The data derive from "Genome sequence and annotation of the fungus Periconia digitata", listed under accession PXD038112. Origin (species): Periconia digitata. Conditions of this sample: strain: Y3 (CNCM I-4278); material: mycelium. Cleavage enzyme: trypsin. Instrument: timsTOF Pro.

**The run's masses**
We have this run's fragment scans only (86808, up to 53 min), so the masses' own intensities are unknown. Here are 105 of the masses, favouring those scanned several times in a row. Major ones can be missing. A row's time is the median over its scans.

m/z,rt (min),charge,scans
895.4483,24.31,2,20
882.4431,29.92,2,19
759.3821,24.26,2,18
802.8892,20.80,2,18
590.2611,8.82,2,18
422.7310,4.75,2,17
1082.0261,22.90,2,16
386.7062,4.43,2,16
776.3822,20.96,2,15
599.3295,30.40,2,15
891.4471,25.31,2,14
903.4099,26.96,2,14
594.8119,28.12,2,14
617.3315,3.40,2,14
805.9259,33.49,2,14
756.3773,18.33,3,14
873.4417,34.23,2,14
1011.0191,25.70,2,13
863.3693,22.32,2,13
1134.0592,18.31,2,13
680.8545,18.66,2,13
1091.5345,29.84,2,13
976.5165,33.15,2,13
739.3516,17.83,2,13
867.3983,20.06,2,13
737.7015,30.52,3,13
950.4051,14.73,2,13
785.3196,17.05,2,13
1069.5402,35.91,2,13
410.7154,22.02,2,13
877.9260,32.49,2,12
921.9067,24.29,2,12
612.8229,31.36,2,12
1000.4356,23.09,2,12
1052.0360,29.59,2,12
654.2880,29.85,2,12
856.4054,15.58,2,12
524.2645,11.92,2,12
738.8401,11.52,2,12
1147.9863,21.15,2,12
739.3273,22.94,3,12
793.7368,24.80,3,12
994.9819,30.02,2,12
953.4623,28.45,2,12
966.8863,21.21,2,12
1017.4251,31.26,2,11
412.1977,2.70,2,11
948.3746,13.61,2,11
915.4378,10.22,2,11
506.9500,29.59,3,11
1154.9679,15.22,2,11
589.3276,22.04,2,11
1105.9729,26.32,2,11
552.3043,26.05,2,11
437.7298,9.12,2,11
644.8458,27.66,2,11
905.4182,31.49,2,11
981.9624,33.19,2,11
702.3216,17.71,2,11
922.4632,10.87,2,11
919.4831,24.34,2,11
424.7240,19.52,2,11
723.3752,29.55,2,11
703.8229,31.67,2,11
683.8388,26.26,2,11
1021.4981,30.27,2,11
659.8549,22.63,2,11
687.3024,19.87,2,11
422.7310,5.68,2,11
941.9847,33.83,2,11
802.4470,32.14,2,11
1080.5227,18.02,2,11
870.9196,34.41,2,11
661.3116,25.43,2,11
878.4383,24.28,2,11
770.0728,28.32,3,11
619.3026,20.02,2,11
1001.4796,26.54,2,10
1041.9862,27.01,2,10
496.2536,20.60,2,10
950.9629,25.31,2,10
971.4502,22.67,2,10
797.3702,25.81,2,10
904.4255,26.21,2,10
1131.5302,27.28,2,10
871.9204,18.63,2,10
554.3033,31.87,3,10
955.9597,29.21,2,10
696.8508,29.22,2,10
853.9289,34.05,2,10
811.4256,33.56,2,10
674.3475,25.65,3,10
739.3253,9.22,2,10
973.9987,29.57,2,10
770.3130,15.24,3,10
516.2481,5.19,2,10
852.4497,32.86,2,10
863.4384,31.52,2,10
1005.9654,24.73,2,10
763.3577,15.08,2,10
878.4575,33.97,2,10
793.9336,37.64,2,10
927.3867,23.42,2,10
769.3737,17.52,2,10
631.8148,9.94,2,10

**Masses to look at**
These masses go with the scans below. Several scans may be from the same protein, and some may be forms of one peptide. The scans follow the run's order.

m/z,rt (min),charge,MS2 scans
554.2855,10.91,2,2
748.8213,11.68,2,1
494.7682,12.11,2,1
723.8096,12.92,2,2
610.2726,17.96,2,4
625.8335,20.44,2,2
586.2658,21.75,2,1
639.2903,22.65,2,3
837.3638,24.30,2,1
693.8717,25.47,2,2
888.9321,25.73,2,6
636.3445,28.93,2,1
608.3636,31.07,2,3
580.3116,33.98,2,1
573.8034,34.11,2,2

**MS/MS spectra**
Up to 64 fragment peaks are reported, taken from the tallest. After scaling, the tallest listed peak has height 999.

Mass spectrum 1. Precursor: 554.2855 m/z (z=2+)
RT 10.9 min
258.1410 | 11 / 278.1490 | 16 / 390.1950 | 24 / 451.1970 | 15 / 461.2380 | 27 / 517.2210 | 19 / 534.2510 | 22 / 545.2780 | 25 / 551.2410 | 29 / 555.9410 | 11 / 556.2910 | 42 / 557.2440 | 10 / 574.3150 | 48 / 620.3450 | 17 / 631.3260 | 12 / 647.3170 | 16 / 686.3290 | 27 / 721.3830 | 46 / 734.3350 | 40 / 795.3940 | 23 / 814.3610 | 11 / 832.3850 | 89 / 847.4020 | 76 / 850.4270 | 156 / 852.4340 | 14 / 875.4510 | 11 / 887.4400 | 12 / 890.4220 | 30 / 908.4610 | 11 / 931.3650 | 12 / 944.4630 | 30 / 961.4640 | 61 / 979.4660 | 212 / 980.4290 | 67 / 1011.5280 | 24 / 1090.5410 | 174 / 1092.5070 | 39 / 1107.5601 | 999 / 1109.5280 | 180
First choice: KEEFLADGAK
P(correct): 99%
Alternatives: none found
Fragment annotation: {"b(2)": 258.1410, "y(4)": 390.1950, "y(5)": 461.2380, "b(4)-NH3": 517.2210, "b(4)": 534.2510, "p-H2O^2+": 545.2780, "y(6)": 574.3150, "y(7)": 721.3830, "y(8)": 850.4270, "b(8)": 890.4220, "b(9)": 961.4640, "y(9)": 979.4660, "p": 1107.5601}

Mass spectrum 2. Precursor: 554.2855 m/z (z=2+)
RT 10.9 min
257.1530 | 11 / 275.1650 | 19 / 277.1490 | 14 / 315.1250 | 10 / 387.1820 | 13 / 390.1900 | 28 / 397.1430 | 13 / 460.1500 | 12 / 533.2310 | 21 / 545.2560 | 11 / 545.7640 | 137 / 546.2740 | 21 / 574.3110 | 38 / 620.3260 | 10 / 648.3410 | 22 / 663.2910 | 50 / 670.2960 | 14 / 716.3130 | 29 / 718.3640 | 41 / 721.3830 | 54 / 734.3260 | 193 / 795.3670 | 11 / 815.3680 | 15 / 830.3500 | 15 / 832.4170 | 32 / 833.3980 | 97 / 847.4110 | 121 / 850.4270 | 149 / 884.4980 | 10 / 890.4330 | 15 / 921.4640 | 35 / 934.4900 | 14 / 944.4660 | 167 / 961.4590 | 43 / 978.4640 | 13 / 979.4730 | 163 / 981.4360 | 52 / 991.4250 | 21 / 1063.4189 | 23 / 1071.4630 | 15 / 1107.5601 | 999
The same precursor as scan 1 and at about the same time. Recurring here: scan 1's b(8), b(9), y(4), y(6), y(7), y(8) and y(9).
First choice: KEEFLADGAK
P(correct): 99%
Alternatives: none found
Fragment annotation: {"y(3)": 275.1650, "internal ADGA": 315.1250, "b(3)": 387.1820, "y(4)": 390.1900, "p-NH3^2+": 545.7640, "y(6)": 574.3110, "b(6)": 718.3640, "y(7)": 721.3830, "y(8)-H2O": 832.4170, "b(7)": 833.3980, "y(8)": 850.4270, "b(8)": 890.4330, "b(9)": 961.4590, "y(9)": 979.4730, "p": 1107.5601}
Probable co-eluting peptide: YPIASGEDQK, 2+, precursor 554.26. Ions: y(6) 663.2910, y(7) 734.3260, y(8) 847.4110, y(9) 944.4660

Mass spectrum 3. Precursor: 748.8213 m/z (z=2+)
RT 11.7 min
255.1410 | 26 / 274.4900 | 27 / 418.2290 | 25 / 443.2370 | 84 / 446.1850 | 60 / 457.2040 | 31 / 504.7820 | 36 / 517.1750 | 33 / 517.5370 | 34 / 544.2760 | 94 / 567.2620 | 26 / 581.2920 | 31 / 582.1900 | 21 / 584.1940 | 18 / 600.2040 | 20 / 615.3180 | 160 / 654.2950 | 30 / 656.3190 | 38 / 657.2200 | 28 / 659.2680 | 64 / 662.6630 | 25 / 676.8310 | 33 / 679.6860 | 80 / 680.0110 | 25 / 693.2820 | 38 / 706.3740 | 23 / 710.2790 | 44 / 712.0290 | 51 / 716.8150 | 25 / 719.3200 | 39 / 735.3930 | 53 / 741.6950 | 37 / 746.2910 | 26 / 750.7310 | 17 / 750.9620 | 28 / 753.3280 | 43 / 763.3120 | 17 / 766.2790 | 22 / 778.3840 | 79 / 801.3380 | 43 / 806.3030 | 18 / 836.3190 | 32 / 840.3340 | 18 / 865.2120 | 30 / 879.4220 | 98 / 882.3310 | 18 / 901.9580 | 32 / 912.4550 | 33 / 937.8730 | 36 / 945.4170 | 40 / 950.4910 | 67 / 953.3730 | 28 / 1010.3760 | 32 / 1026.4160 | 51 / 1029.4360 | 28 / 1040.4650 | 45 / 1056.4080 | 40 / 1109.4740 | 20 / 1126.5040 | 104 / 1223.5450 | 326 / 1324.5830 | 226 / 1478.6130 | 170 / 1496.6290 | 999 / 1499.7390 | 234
First choice: GDTPSC(+57.02)TYATPGNR
P(correct): 99%
Alternatives: none found
Fragment annotation: {"y(4)": 443.2370, "y(5)": 544.2760, "b(6)-H2O": 600.2040, "y(6)": 615.3180, "y(12)-NH3^2+": 654.2950, "y(7)": 778.3840, "y(8)": 879.4220, "b(8)": 882.3310, "b(9)": 953.3730, "y(10)-NH3": 1109.4740, "y(10)": 1126.5040, "y(11)": 1223.5450, "y(12)": 1324.5830}

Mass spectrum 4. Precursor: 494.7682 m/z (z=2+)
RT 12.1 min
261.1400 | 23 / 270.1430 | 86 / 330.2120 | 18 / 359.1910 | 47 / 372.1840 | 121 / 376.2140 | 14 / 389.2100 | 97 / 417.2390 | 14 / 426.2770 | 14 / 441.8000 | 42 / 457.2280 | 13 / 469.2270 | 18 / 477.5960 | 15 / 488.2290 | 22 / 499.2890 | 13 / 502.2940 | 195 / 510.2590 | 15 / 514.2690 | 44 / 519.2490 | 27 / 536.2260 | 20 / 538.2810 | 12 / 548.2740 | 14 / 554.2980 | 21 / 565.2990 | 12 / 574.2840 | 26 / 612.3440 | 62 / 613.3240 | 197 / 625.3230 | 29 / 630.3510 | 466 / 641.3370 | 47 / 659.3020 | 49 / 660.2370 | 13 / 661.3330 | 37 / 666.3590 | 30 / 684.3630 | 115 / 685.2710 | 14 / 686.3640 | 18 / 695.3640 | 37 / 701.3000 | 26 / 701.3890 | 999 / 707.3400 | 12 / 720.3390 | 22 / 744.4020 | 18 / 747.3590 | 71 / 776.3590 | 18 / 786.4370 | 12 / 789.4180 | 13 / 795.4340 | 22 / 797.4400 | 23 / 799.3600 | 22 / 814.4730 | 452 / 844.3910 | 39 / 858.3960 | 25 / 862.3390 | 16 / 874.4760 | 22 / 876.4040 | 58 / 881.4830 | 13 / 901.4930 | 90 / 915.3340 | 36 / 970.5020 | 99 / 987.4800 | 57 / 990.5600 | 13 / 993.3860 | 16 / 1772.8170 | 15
First choice: SSLAQLQGGK
P(correct): 99%
Alternatives: none found
Fragment annotation: {"b(3)-H2O": 270.1430, "b(4)": 359.1910, "y(4)-NH3": 372.1840, "y(4)": 389.2100, "y(5)": 502.2940, "y(6)-NH3": 613.3240, "y(6)": 630.3510, "y(7)-NH3": 684.3630, "y(7)": 701.3890, "y(8)-NH3": 797.4400, "y(8)": 814.4730, "y(9)": 901.4930}

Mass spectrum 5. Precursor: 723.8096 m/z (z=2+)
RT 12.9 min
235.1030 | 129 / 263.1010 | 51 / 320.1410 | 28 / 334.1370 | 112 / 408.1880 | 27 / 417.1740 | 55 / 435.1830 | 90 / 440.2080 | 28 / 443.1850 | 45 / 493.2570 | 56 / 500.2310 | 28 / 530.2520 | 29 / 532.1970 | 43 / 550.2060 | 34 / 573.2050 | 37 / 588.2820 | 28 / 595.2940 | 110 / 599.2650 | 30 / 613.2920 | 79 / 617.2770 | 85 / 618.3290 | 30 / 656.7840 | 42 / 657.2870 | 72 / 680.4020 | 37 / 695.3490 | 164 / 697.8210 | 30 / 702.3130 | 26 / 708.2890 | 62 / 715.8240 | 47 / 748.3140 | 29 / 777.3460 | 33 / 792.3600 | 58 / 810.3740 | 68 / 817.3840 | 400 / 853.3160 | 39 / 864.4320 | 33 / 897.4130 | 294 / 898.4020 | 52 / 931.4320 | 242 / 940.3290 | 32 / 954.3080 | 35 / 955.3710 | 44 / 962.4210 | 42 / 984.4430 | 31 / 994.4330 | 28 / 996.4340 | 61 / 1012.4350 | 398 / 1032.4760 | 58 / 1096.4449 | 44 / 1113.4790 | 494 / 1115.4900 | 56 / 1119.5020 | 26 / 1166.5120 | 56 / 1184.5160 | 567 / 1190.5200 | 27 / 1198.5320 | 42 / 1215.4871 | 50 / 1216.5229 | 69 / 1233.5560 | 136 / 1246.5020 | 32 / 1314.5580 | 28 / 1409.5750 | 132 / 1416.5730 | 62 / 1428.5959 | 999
First choice: DFATDSDTTTGTSK
P(correct): 99%
Alternatives: none found
Fragment annotation: {"a(2)": 235.1030, "b(2)": 263.1010, "b(3)": 334.1370, "b(4)-H2O": 417.1740, "b(4)": 435.1830, "y(9)-H2O^2+": 440.2080, "y(5)": 493.2570, "b(5)-H2O": 532.1970, "b(5)": 550.2060, "y(13)-H2O^2+": 657.2870, "y(7)": 695.3490, "y(8)-H2O": 792.3600, "y(8)": 810.3740, "b(8)": 853.3160, "y(9)": 897.4130, "y(10)-H2O": 994.4330, "y(10)": 1012.4350, "y(11)-NH3": 1096.4449, "y(11)": 1113.4790, "y(12)-H2O": 1166.5120, "y(12)": 1184.5160, "y(13)-NH3": 1314.5580}

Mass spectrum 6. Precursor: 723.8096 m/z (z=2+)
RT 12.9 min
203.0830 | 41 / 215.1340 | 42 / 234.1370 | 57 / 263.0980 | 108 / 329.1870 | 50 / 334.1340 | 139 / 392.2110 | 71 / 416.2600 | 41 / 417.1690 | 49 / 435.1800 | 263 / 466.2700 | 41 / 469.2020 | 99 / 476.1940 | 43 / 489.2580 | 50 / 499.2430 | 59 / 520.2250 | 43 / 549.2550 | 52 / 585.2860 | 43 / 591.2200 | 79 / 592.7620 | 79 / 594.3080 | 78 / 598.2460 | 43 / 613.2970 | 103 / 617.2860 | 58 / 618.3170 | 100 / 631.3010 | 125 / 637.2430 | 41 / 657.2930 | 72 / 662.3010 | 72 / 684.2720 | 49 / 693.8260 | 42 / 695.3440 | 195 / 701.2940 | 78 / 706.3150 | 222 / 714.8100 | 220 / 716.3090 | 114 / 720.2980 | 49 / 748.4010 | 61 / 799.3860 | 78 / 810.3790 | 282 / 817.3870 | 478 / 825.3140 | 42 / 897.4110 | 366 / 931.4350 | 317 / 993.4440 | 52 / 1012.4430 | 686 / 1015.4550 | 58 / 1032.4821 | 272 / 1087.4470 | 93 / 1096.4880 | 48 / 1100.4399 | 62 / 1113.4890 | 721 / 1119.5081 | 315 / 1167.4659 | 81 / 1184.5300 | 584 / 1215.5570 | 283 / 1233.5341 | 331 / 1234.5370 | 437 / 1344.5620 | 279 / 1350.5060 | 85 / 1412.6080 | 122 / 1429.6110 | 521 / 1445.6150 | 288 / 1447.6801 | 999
Same precursor as scan 5 and at about the same time. Recurring here: that scan's b(3), b(4), y(7), y(8), y(9), y(10), y(11) and y(12).
First choice: DFATDSDTTTGTSK
P(correct): 99%
Alternatives: none found
Fragment annotation: {"b(2)": 263.0980, "b(3)": 334.1340, "y(4)": 392.2110, "b(4)-H2O": 417.1690, "b(4)": 435.1800, "y(12)^2+": 592.7620, "y(6)": 594.3080, "b(6)": 637.2430, "y(13)-H2O^2+": 657.2930, "y(7)": 695.3440, "p-H2O^2+": 714.8100, "y(8)": 810.3790, "y(9)": 897.4110, "y(10)": 1012.4430, "y(11)": 1113.4890, "y(12)": 1184.5300}

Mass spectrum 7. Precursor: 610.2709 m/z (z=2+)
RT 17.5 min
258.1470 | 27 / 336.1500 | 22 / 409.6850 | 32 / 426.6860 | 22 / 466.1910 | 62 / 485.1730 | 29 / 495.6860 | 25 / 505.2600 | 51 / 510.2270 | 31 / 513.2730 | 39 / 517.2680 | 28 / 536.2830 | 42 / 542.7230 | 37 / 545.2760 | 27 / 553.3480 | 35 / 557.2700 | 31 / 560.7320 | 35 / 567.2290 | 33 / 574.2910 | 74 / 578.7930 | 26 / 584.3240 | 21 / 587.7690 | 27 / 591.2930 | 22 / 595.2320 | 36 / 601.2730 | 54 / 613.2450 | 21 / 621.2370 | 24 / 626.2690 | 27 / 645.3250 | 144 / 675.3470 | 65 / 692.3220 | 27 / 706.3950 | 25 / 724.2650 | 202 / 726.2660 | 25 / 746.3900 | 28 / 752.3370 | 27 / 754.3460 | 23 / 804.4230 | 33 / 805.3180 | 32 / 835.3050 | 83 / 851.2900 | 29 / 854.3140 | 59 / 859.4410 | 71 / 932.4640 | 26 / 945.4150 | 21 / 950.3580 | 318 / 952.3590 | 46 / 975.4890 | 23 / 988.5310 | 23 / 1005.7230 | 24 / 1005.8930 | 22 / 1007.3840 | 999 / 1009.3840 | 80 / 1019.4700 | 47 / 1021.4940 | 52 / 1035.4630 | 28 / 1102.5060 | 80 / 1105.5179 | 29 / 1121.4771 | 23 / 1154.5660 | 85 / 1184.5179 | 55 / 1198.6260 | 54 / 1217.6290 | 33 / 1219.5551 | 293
First choice: VLGPEEEMC(+57.02)R
P(correct): 99%
Alternatives: none found
Fragment annotation: {"y(3)": 466.1910, "y(8)-NH3^2+": 495.6860, "y(9)^2+": 560.7320, "y(4)": 595.2320, "p-H2O^2+": 601.2730, "y(5)": 724.2650, "b(7)": 754.3460, "y(6)-H2O": 835.3050, "y(7)": 950.3580, "y(8)": 1007.3840}

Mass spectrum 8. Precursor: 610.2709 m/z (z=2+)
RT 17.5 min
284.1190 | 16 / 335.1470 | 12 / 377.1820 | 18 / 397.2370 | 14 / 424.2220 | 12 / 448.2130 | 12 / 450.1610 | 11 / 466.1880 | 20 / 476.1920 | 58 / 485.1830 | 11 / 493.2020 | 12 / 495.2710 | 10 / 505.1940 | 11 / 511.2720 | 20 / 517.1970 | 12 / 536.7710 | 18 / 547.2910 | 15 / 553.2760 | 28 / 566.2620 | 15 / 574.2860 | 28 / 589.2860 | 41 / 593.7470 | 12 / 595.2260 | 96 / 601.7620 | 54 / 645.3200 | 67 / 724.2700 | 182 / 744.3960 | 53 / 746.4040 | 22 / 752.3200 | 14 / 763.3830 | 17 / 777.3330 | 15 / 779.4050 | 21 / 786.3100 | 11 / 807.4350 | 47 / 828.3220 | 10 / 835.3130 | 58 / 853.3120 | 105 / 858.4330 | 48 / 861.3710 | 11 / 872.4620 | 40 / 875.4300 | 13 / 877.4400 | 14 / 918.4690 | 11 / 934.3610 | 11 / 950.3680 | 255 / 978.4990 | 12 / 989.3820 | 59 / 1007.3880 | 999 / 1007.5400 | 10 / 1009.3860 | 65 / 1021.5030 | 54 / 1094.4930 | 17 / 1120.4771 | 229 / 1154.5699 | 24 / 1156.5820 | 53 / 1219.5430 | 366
The same precursor as scan 7 and at about the same time. Shared peaks include scan 7's y(3), y(4), y(5), y(7) and y(8).
First choice: VLGPEEEMC(+57.02)R
P(correct): 99%
Alternatives: none found
Fragment annotation: {"y(2)": 335.1470, "y(3)": 466.1880, "internal PEEE": 485.1830, "y(4)": 595.2260, "p-NH3^2+": 601.7620, "y(5)": 724.2700, "y(6)-H2O": 835.3130, "y(6)": 853.3120, "y(7)": 950.3680, "y(8)-H2O": 989.3820, "y(8)": 1007.3880, "y(9)": 1120.4771, "p": 1219.5430}

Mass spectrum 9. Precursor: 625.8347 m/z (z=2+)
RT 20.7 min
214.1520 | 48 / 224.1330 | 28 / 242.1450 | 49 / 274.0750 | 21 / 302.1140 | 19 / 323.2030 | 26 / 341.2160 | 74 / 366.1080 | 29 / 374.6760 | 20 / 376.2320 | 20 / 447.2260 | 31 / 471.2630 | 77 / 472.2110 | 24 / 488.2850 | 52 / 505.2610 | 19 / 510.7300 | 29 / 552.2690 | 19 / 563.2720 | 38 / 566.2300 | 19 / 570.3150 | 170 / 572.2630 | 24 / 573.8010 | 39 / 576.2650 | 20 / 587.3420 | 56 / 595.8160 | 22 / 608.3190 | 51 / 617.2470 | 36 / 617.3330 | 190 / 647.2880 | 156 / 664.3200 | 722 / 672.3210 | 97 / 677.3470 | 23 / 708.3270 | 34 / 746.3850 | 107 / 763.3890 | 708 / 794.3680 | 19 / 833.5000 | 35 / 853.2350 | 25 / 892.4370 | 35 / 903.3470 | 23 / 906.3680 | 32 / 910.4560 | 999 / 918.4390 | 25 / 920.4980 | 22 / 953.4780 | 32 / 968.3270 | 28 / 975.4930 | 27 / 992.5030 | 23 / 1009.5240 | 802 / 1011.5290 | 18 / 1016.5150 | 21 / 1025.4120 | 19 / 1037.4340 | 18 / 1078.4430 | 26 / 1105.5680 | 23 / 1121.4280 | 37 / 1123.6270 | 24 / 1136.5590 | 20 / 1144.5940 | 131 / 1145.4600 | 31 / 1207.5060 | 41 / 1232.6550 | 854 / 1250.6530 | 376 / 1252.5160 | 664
First choice: QLVFVTNNSTK
P(correct): 99%
Alternatives: none found
Fragment annotation: {"a(2)": 214.1520, "b(2)": 242.1450, "b(3)-H2O": 323.2030, "b(3)": 341.2160, "b(4)": 488.2850, "y(9)^2+": 505.2610, "y(5)": 563.2720, "y(6)": 664.3200, "y(7)": 763.3890, "y(8)": 910.4560, "y(9)-NH3": 992.5030, "y(9)": 1009.5240}

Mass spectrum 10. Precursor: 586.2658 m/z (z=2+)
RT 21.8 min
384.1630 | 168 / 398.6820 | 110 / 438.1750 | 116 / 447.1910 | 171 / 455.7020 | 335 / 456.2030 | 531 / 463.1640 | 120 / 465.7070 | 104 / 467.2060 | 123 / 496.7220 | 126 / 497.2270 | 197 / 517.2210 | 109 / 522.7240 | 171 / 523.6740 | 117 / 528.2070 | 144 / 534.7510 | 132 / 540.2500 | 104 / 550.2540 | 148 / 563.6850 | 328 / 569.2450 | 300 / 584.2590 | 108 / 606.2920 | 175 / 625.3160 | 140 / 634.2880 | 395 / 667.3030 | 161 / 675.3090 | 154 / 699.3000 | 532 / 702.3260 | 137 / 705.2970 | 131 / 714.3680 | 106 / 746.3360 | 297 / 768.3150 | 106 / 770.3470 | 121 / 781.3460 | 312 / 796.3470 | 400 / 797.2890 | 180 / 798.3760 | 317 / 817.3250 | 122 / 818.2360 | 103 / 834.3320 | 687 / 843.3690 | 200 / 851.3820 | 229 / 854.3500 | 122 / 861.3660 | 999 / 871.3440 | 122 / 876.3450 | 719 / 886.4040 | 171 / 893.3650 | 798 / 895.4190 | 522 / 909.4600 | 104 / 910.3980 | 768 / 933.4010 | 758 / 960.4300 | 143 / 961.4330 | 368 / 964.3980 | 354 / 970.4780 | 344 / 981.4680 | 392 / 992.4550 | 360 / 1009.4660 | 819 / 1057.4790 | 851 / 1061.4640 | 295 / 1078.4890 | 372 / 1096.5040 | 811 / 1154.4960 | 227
First choice: NPVDAHFEVSG
P(correct): 99%
Alternatives: none found
Fragment annotation: {"b(8)-NH3^2+": 447.1910, "b(8)^2+": 455.7020, "b(9)-NH3^2+": 496.7220, "b(5)": 497.2270, "a(6)": 606.2920, "b(6)": 634.2880, "y(6)": 675.3090, "y(7)": 746.3360, "b(7)": 781.3460, "y(8)-H2O": 843.3690, "y(8)": 861.3660, "b(8)-NH3": 893.3650, "b(8)": 910.3980, "y(9)": 960.4300, "a(9)": 981.4680, "b(9)-NH3": 992.4550, "b(9)": 1009.4660, "y(10)": 1057.4790, "b(10)-H2O": 1078.4890, "b(10)": 1096.5040}

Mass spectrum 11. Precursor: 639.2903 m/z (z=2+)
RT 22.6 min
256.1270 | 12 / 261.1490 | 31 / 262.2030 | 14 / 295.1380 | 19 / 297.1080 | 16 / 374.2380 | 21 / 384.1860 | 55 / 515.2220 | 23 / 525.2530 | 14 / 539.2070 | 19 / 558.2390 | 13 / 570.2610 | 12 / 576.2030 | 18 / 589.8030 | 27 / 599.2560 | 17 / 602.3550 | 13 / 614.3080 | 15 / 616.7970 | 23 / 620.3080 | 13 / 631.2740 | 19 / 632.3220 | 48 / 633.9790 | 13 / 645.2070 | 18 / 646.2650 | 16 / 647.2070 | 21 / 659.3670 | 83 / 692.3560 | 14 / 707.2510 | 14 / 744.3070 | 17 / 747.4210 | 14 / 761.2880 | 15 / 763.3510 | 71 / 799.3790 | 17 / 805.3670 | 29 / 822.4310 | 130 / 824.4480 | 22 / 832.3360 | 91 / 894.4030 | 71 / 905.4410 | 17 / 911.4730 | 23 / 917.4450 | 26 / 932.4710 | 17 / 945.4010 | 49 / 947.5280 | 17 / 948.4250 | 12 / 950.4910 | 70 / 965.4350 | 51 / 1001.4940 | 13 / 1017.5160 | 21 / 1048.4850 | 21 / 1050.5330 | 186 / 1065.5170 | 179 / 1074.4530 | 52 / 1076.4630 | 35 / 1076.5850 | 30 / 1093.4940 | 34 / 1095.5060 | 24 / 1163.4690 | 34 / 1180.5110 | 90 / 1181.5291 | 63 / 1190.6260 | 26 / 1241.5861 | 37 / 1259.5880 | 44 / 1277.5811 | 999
First choice: PSQAMMDAIEGK
P(correct): 99%
Alternatives: none found
Fragment annotation: {"b(3)-H2O": 295.1380, "b(4)": 384.1860, "b(5)": 515.2220, "y(6)-H2O": 614.3080, "y(6)": 632.3220, "b(6)": 646.2650, "b(7)": 761.2880, "y(7)": 763.3510, "b(8)": 832.3360, "y(8)": 894.4030, "b(9)": 945.4010, "y(9)-NH3": 948.4250, "y(9)": 965.4350, "b(10)": 1074.4530, "y(10)-NH3": 1076.4630, "y(10)": 1093.4940, "y(11)": 1180.5110, "p": 1277.5811}

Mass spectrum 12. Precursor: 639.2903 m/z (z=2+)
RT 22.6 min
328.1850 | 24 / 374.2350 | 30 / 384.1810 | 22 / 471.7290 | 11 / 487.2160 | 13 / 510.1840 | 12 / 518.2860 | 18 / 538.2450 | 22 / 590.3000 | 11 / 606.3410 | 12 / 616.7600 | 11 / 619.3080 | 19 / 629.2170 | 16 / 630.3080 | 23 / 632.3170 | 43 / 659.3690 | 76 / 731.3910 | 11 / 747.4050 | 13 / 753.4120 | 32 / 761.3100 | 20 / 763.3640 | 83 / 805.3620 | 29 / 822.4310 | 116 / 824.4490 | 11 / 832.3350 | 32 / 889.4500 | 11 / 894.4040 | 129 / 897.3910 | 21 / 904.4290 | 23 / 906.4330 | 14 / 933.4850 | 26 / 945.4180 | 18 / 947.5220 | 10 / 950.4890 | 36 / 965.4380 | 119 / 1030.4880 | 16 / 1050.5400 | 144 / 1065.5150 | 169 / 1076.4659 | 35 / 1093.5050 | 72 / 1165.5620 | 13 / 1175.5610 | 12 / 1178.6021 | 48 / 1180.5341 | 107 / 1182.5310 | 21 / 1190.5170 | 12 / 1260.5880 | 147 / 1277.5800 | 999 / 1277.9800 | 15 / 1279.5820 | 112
The same precursor as scan 11 and at about the same time. Shared peaks include that scan's b(8), b(9), y(6), y(7), y(8), y(9), y(10) and y(11).
First choice: PSQAMMDAIEGK
P(correct): 99%
Alternatives: none found
Fragment annotation: {"b(4)": 384.1810, "y(10)-H2O^2+": 538.2450, "y(6)": 632.3170, "b(7)": 761.3100, "y(7)": 763.3640, "b(8)": 832.3350, "y(8)": 894.4040, "b(9)": 945.4180, "y(9)": 965.4380, "y(10)-NH3": 1076.4659, "y(10)": 1093.5050, "y(11)": 1180.5341, "p": 1277.5800}

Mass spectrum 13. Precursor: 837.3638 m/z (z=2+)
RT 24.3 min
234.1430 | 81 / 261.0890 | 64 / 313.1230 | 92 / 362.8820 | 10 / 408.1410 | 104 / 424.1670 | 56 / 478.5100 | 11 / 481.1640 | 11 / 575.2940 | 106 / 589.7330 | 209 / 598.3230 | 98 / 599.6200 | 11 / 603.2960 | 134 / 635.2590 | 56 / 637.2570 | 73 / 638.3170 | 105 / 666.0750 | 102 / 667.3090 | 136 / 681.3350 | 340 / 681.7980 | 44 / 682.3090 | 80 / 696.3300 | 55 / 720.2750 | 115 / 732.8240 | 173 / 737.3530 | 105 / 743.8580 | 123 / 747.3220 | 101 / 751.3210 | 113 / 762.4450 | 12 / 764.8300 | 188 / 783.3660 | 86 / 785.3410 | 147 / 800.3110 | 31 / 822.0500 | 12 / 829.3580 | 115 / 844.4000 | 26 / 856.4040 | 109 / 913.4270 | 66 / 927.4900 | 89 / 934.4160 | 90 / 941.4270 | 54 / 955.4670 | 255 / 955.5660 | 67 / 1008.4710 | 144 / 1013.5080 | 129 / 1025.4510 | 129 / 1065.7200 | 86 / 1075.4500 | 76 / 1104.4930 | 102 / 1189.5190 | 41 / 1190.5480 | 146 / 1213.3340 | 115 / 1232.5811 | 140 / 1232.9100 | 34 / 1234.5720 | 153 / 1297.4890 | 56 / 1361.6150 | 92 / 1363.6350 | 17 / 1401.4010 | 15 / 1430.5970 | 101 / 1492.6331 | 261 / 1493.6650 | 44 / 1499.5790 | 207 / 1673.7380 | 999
First choice: TAAKPEEEVGGYEMY
P(correct): 99%
Alternatives: none found
Fragment annotation: {"y(2)": 313.1230, "b(6)": 598.3230, "y(13)^2+": 751.3210, "y(7)-H2O": 800.3110, "b(8)": 856.4040, "b(9)": 955.4670, "b(12)": 1232.5811, "b(13)": 1361.6150, "y(12)": 1430.5970, "b(14)": 1492.6331, "p": 1673.7380}

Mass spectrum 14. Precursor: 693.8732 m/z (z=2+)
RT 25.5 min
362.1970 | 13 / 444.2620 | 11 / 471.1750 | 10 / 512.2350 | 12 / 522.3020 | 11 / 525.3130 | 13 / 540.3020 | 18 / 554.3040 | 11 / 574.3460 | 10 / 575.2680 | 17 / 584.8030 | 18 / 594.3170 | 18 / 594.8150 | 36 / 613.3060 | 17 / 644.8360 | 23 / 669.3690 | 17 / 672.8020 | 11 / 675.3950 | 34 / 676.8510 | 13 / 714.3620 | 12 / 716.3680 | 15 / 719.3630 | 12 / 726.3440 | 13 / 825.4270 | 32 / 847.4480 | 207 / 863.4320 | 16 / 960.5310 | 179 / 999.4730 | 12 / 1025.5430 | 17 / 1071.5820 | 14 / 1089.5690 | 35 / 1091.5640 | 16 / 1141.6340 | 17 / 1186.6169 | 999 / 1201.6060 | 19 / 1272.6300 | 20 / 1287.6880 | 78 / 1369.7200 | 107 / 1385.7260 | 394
First choice: VTPELGDTLVSQK
P(correct): 99%
Alternatives: none found
Fragment annotation: {"y(3)": 362.1970, "b(5)": 540.3020, "y(5)": 574.3460, "y(11)-H2O^2+": 584.8030, "y(6)": 675.3950, "y(8)": 847.4480, "y(9)": 960.5310, "b(10)": 1025.5430, "y(10)-H2O": 1071.5820, "y(10)": 1089.5690, "y(11)": 1186.6169, "y(12)": 1287.6880}

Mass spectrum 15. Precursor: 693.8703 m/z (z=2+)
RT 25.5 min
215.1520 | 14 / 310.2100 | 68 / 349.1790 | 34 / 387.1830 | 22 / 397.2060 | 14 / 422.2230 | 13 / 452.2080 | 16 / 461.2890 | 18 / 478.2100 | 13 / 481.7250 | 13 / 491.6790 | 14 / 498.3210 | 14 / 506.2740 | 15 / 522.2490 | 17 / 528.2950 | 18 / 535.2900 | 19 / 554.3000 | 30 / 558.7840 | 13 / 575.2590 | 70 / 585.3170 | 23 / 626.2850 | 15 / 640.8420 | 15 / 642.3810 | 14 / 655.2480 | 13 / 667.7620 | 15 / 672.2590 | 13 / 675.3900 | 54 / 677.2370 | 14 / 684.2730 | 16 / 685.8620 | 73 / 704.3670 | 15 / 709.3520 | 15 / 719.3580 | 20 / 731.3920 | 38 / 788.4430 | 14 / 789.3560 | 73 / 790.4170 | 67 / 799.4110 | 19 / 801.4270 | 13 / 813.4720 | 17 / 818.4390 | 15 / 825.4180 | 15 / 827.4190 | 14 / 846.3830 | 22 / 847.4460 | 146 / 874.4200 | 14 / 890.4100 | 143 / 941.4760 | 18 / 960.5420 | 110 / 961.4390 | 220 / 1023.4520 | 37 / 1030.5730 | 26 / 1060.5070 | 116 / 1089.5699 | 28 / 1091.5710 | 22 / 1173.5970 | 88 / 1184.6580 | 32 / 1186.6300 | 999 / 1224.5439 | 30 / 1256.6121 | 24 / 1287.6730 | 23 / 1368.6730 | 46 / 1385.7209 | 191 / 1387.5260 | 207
Same precursor as scan 14 and at about the same time. Recurring here: scan 14's y(6), y(8), y(9), y(10), y(11) and y(12).
First choice: VTPELGDTLVSQK
P(correct): 99%
Alternatives: none found
Fragment annotation: {"internal LGDT": 387.1830, "internal PELG": 397.2060, "y(6)": 675.3900, "y(7)": 790.4170, "y(8)": 847.4460, "y(9)": 960.5420, "y(10)": 1089.5699, "y(11)": 1186.6300, "y(12)": 1287.6730}

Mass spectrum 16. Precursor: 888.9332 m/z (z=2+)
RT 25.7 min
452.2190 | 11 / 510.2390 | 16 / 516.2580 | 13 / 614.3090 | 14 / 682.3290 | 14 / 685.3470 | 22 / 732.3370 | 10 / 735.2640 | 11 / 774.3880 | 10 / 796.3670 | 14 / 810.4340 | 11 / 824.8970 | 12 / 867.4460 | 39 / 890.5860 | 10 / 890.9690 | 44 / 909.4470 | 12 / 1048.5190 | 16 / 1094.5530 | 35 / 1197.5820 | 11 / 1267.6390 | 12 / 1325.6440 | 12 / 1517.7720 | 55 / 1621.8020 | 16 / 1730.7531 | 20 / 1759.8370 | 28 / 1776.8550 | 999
First choice: GAMHLATNIDSTLPQAH
P(correct): 90%
Alternatives: none found
Fragment annotation: {"y(4)": 452.2190, "b(5)": 510.2390, "b(7)": 682.3290, "b(8)": 796.3670, "y(15)^2+": 824.8970, "b(9)": 909.4470, "y(12)": 1267.6390, "b(13)": 1325.6440, "y(14)": 1517.7720, "b(16)": 1621.8020, "p": 1776.8550}

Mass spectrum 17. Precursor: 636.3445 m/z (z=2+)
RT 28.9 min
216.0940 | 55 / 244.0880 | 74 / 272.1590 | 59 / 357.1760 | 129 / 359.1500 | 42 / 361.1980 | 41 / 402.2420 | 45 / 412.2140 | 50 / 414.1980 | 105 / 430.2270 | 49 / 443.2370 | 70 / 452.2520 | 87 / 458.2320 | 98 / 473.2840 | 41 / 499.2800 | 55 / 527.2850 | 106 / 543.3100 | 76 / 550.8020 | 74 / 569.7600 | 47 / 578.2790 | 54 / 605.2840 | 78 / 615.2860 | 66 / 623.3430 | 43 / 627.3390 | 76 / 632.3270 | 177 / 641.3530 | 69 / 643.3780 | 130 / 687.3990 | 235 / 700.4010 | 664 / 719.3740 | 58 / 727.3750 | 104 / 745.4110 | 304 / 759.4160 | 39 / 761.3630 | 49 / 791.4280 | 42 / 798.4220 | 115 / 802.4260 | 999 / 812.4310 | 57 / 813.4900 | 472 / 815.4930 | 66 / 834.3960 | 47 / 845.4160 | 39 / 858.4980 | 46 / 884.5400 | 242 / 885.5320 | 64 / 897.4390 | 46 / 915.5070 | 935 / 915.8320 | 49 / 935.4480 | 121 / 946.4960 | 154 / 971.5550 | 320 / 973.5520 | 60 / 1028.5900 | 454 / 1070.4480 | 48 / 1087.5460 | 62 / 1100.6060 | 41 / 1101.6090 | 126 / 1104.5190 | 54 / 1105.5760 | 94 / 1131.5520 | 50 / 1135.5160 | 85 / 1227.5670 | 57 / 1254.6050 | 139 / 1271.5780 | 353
First choice: DQIIDGGIIAEK
P(correct): 80%
Alternatives: none found
Fragment annotation: {"a(2)": 216.0940, "b(2)": 244.0880, "b(3)": 357.1760, "b(4)-H2O": 452.2520, "p-H2O^2+": 627.3390, "y(7)": 687.3990, "y(8)": 802.4260, "y(9)": 915.5070, "y(10)": 1028.5900}

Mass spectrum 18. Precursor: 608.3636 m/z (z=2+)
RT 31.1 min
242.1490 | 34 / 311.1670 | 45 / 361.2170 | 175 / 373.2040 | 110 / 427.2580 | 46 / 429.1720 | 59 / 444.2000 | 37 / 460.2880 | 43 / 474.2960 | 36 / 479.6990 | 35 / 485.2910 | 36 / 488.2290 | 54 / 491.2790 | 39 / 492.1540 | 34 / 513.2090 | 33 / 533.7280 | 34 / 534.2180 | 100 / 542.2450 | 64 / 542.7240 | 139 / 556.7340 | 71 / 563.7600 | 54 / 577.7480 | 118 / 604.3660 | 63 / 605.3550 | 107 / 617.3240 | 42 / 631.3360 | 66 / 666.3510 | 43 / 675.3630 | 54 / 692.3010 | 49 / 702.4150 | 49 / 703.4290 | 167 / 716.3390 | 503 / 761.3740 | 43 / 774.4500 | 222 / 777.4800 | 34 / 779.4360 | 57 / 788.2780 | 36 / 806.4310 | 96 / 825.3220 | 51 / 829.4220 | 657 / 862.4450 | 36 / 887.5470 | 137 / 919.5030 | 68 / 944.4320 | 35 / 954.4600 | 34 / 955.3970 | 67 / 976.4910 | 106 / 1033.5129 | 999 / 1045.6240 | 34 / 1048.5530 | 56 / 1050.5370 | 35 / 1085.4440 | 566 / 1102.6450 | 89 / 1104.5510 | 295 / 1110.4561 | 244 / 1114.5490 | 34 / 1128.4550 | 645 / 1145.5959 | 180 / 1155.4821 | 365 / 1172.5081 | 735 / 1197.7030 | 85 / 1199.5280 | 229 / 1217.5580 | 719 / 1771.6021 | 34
First choice: LGGTLAVLTGVSK
P(correct): 90%
Alternatives: none found
Fragment annotation: {"b(4)-H2O": 311.1670, "y(4)-NH3": 373.2040, "y(5)": 491.2790, "y(6)": 604.3660, "y(7)": 703.4290, "y(9)": 887.5470, "y(11)": 1045.6240, "y(12)": 1102.6450}
Probable co-eluting peptide: LAGFLEVDPEK, 2+, precursor 609.32. Ions: b(3) 242.1490, y(6) 716.3390, y(7) 829.4220, y(8) 976.4910, y(9) 1033.5129, y(10) 1104.5510

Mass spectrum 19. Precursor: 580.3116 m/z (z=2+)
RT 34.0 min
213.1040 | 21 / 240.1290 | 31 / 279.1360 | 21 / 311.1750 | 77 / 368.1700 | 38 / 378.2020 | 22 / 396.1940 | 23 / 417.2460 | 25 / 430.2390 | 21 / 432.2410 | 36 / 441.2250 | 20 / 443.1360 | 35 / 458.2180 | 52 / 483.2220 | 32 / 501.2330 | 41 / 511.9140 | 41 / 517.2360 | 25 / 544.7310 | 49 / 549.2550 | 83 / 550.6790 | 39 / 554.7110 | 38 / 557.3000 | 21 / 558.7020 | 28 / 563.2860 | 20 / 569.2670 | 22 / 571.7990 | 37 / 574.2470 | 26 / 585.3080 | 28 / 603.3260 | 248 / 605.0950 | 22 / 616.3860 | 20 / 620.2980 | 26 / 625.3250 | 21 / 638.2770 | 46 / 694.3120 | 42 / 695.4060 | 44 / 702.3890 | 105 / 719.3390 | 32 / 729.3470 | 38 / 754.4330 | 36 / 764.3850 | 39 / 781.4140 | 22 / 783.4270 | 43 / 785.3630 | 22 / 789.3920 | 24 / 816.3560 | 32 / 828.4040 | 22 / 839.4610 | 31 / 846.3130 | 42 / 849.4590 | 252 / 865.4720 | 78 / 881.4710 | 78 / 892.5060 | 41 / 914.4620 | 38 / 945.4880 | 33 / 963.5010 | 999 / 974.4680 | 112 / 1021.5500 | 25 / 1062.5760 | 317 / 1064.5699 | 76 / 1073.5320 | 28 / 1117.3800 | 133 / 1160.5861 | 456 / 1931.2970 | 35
First choice: PVNFVWLER
P(correct): 99%
Alternatives: none found
Fragment annotation: {"b(3)": 311.1750, "y(3)": 417.2460, "b(5)": 557.3000, "p-NH3^2+": 571.7990, "y(4)-H2O": 585.3080, "y(4)": 603.3260, "y(5)": 702.3890, "b(7)-NH3": 839.4610, "y(6)": 849.4590, "y(7)-H2O": 945.4880, "y(7)": 963.5010, "y(8)": 1062.5760}

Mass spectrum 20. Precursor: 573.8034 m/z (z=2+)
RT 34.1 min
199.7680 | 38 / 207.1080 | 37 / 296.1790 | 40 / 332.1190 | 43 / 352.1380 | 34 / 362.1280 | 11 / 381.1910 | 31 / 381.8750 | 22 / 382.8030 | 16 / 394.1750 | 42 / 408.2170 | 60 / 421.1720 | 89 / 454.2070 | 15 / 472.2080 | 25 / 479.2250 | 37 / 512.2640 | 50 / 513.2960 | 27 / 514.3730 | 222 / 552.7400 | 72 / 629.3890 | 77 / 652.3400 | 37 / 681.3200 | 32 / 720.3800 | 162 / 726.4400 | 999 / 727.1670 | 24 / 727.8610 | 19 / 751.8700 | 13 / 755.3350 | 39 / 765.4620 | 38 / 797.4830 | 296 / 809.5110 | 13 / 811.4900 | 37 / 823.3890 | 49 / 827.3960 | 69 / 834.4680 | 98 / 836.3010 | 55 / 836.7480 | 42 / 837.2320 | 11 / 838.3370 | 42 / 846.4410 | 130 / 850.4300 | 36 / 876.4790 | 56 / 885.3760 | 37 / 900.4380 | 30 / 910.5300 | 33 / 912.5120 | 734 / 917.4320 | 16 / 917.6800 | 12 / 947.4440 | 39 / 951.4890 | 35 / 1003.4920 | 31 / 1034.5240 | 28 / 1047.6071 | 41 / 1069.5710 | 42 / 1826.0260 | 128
First choice: SFDAPDILLR
P(correct): 99%
Alternatives: none found
Fragment annotation: {"b(3)-H2O": 332.1190, "b(4)": 421.1720, "y(4)": 514.3730, "y(5)": 629.3890, "y(6)": 726.4400, "y(7)": 797.4830, "y(8)": 912.5120}

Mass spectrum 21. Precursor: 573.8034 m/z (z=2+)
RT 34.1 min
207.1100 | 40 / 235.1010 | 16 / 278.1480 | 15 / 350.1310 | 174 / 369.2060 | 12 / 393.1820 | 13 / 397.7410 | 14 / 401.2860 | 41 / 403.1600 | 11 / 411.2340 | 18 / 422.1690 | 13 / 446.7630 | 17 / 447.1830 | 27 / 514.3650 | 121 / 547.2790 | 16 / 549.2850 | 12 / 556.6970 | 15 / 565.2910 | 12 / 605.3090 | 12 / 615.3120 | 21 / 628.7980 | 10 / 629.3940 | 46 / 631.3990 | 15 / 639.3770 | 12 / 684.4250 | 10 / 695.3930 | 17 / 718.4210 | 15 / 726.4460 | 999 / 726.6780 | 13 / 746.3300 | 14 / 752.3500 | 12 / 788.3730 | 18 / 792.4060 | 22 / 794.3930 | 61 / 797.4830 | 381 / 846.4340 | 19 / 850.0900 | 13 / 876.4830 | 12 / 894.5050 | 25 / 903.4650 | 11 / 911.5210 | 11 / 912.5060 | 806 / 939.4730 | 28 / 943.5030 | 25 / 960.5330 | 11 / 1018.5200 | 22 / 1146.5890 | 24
The same precursor as scan 20 and at about the same time. Shared peaks include that scan's y(4), y(5), y(6), y(7) and y(8).
First choice: SFDAPDILLR
P(correct): 99%
Alternatives: none found
Fragment annotation: {"a(2)": 207.1100, "b(3)": 350.1310, "y(3)": 401.2860, "b(4)-H2O": 403.1600, "y(4)": 514.3650, "p-NH3^2+": 565.2910, "y(5)": 629.3940, "y(6)": 726.4460, "b(7)": 746.3300, "y(7)": 797.4830, "y(8)-H2O": 894.5050, "y(8)": 912.5060}

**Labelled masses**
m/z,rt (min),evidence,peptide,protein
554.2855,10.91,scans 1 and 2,KEEFLADGAK,4-nitrophenylphosphatase (A0A9W4UKQ0)
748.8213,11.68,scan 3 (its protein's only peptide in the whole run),GDTPSC(+57.02)TYATPGNR,Zn(2)-C6 fungal-type domain-containing protein (A0A9W4XKR7) (rests on one peptide)
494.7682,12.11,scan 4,SSLAQLQGGK,"uS12 prolyl 3,4-dihydroxylase (A0A9W4U9I2)"
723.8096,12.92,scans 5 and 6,DFATDSDTTTGTSK,Response regulatory domain-containing protein (A0A9W4XZ28)
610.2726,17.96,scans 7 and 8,VLGPEEEMC(+57.02)R,Response regulatory domain-containing protein (A0A9W4XZ28)
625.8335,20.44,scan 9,QLVFVTNNSTK,4-nitrophenylphosphatase (A0A9W4UKQ0)
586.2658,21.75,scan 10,NPVDAHFEVSG,DUF1989 domain-containing protein (A0A9W4UJ76)
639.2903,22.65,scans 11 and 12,PSQAMMDAIEGK,4-nitrophenylphosphatase (A0A9W4UKQ0)
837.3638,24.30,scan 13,TAAKPEEEVGGYEMY,"uS12 prolyl 3,4-dihydroxylase (A0A9W4U9I2)"
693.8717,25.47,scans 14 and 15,VTPELGDTLVSQK,DUF1989 domain-containing protein (A0A9W4UJ76)
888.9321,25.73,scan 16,GAMHLATNIDSTLPQAH,4-nitrophenylphosphatase (A0A9W4UKQ0)
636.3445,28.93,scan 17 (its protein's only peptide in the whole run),DQIIDGGIIAEK (uncertain),"Ribosome biogenesis protein NOP53 (A0A9W4U2T8), if the peptide is right (rests on one peptide)"
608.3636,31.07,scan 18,LGGTLAVLTGVSK,4-nitrophenylphosphatase (A0A9W4UKQ0)
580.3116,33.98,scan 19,PVNFVWLER,Response regulatory domain-containing protein (A0A9W4XZ28)
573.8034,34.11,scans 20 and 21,SFDAPDILLR,Response regulatory domain-containing protein (A0A9W4XZ28)

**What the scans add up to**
- Scans 1, 2, 9, 11, 12, 16 and 18: 5 peptides of 4-nitrophenylphosphatase (PDIGIT_LOCUS10885, A0A9W4UKQ0). These scans cover residues 18-28, 148-164, 192-203 and 230-252 of its 267 residues.
- Scans 4 and 13: 2 peptides of uS12 prolyl 3,4-dihydroxylase (PDIGIT_LOCUS5172, A0A9W4U9I2). These scans cover residues 283-292 and 521-535 of its 650 residues.
- Scans 5, 6, 7, 8, 19, 20 and 21: 4 peptides of Response regulatory domain-containing protein (PDIGIT_LOCUS14345, A0A9W4XZ28). These scans cover residues 292-301, 319-328, 682-690 and 712-725 of its 804 residues.
- Scans 10, 14 and 15: 2 peptides of DUF1989 domain-containing protein (PDIGIT_LOCUS10280, A0A9W4UJ76). These scans cover residues 72-84 and 218-228 of its 228 residues.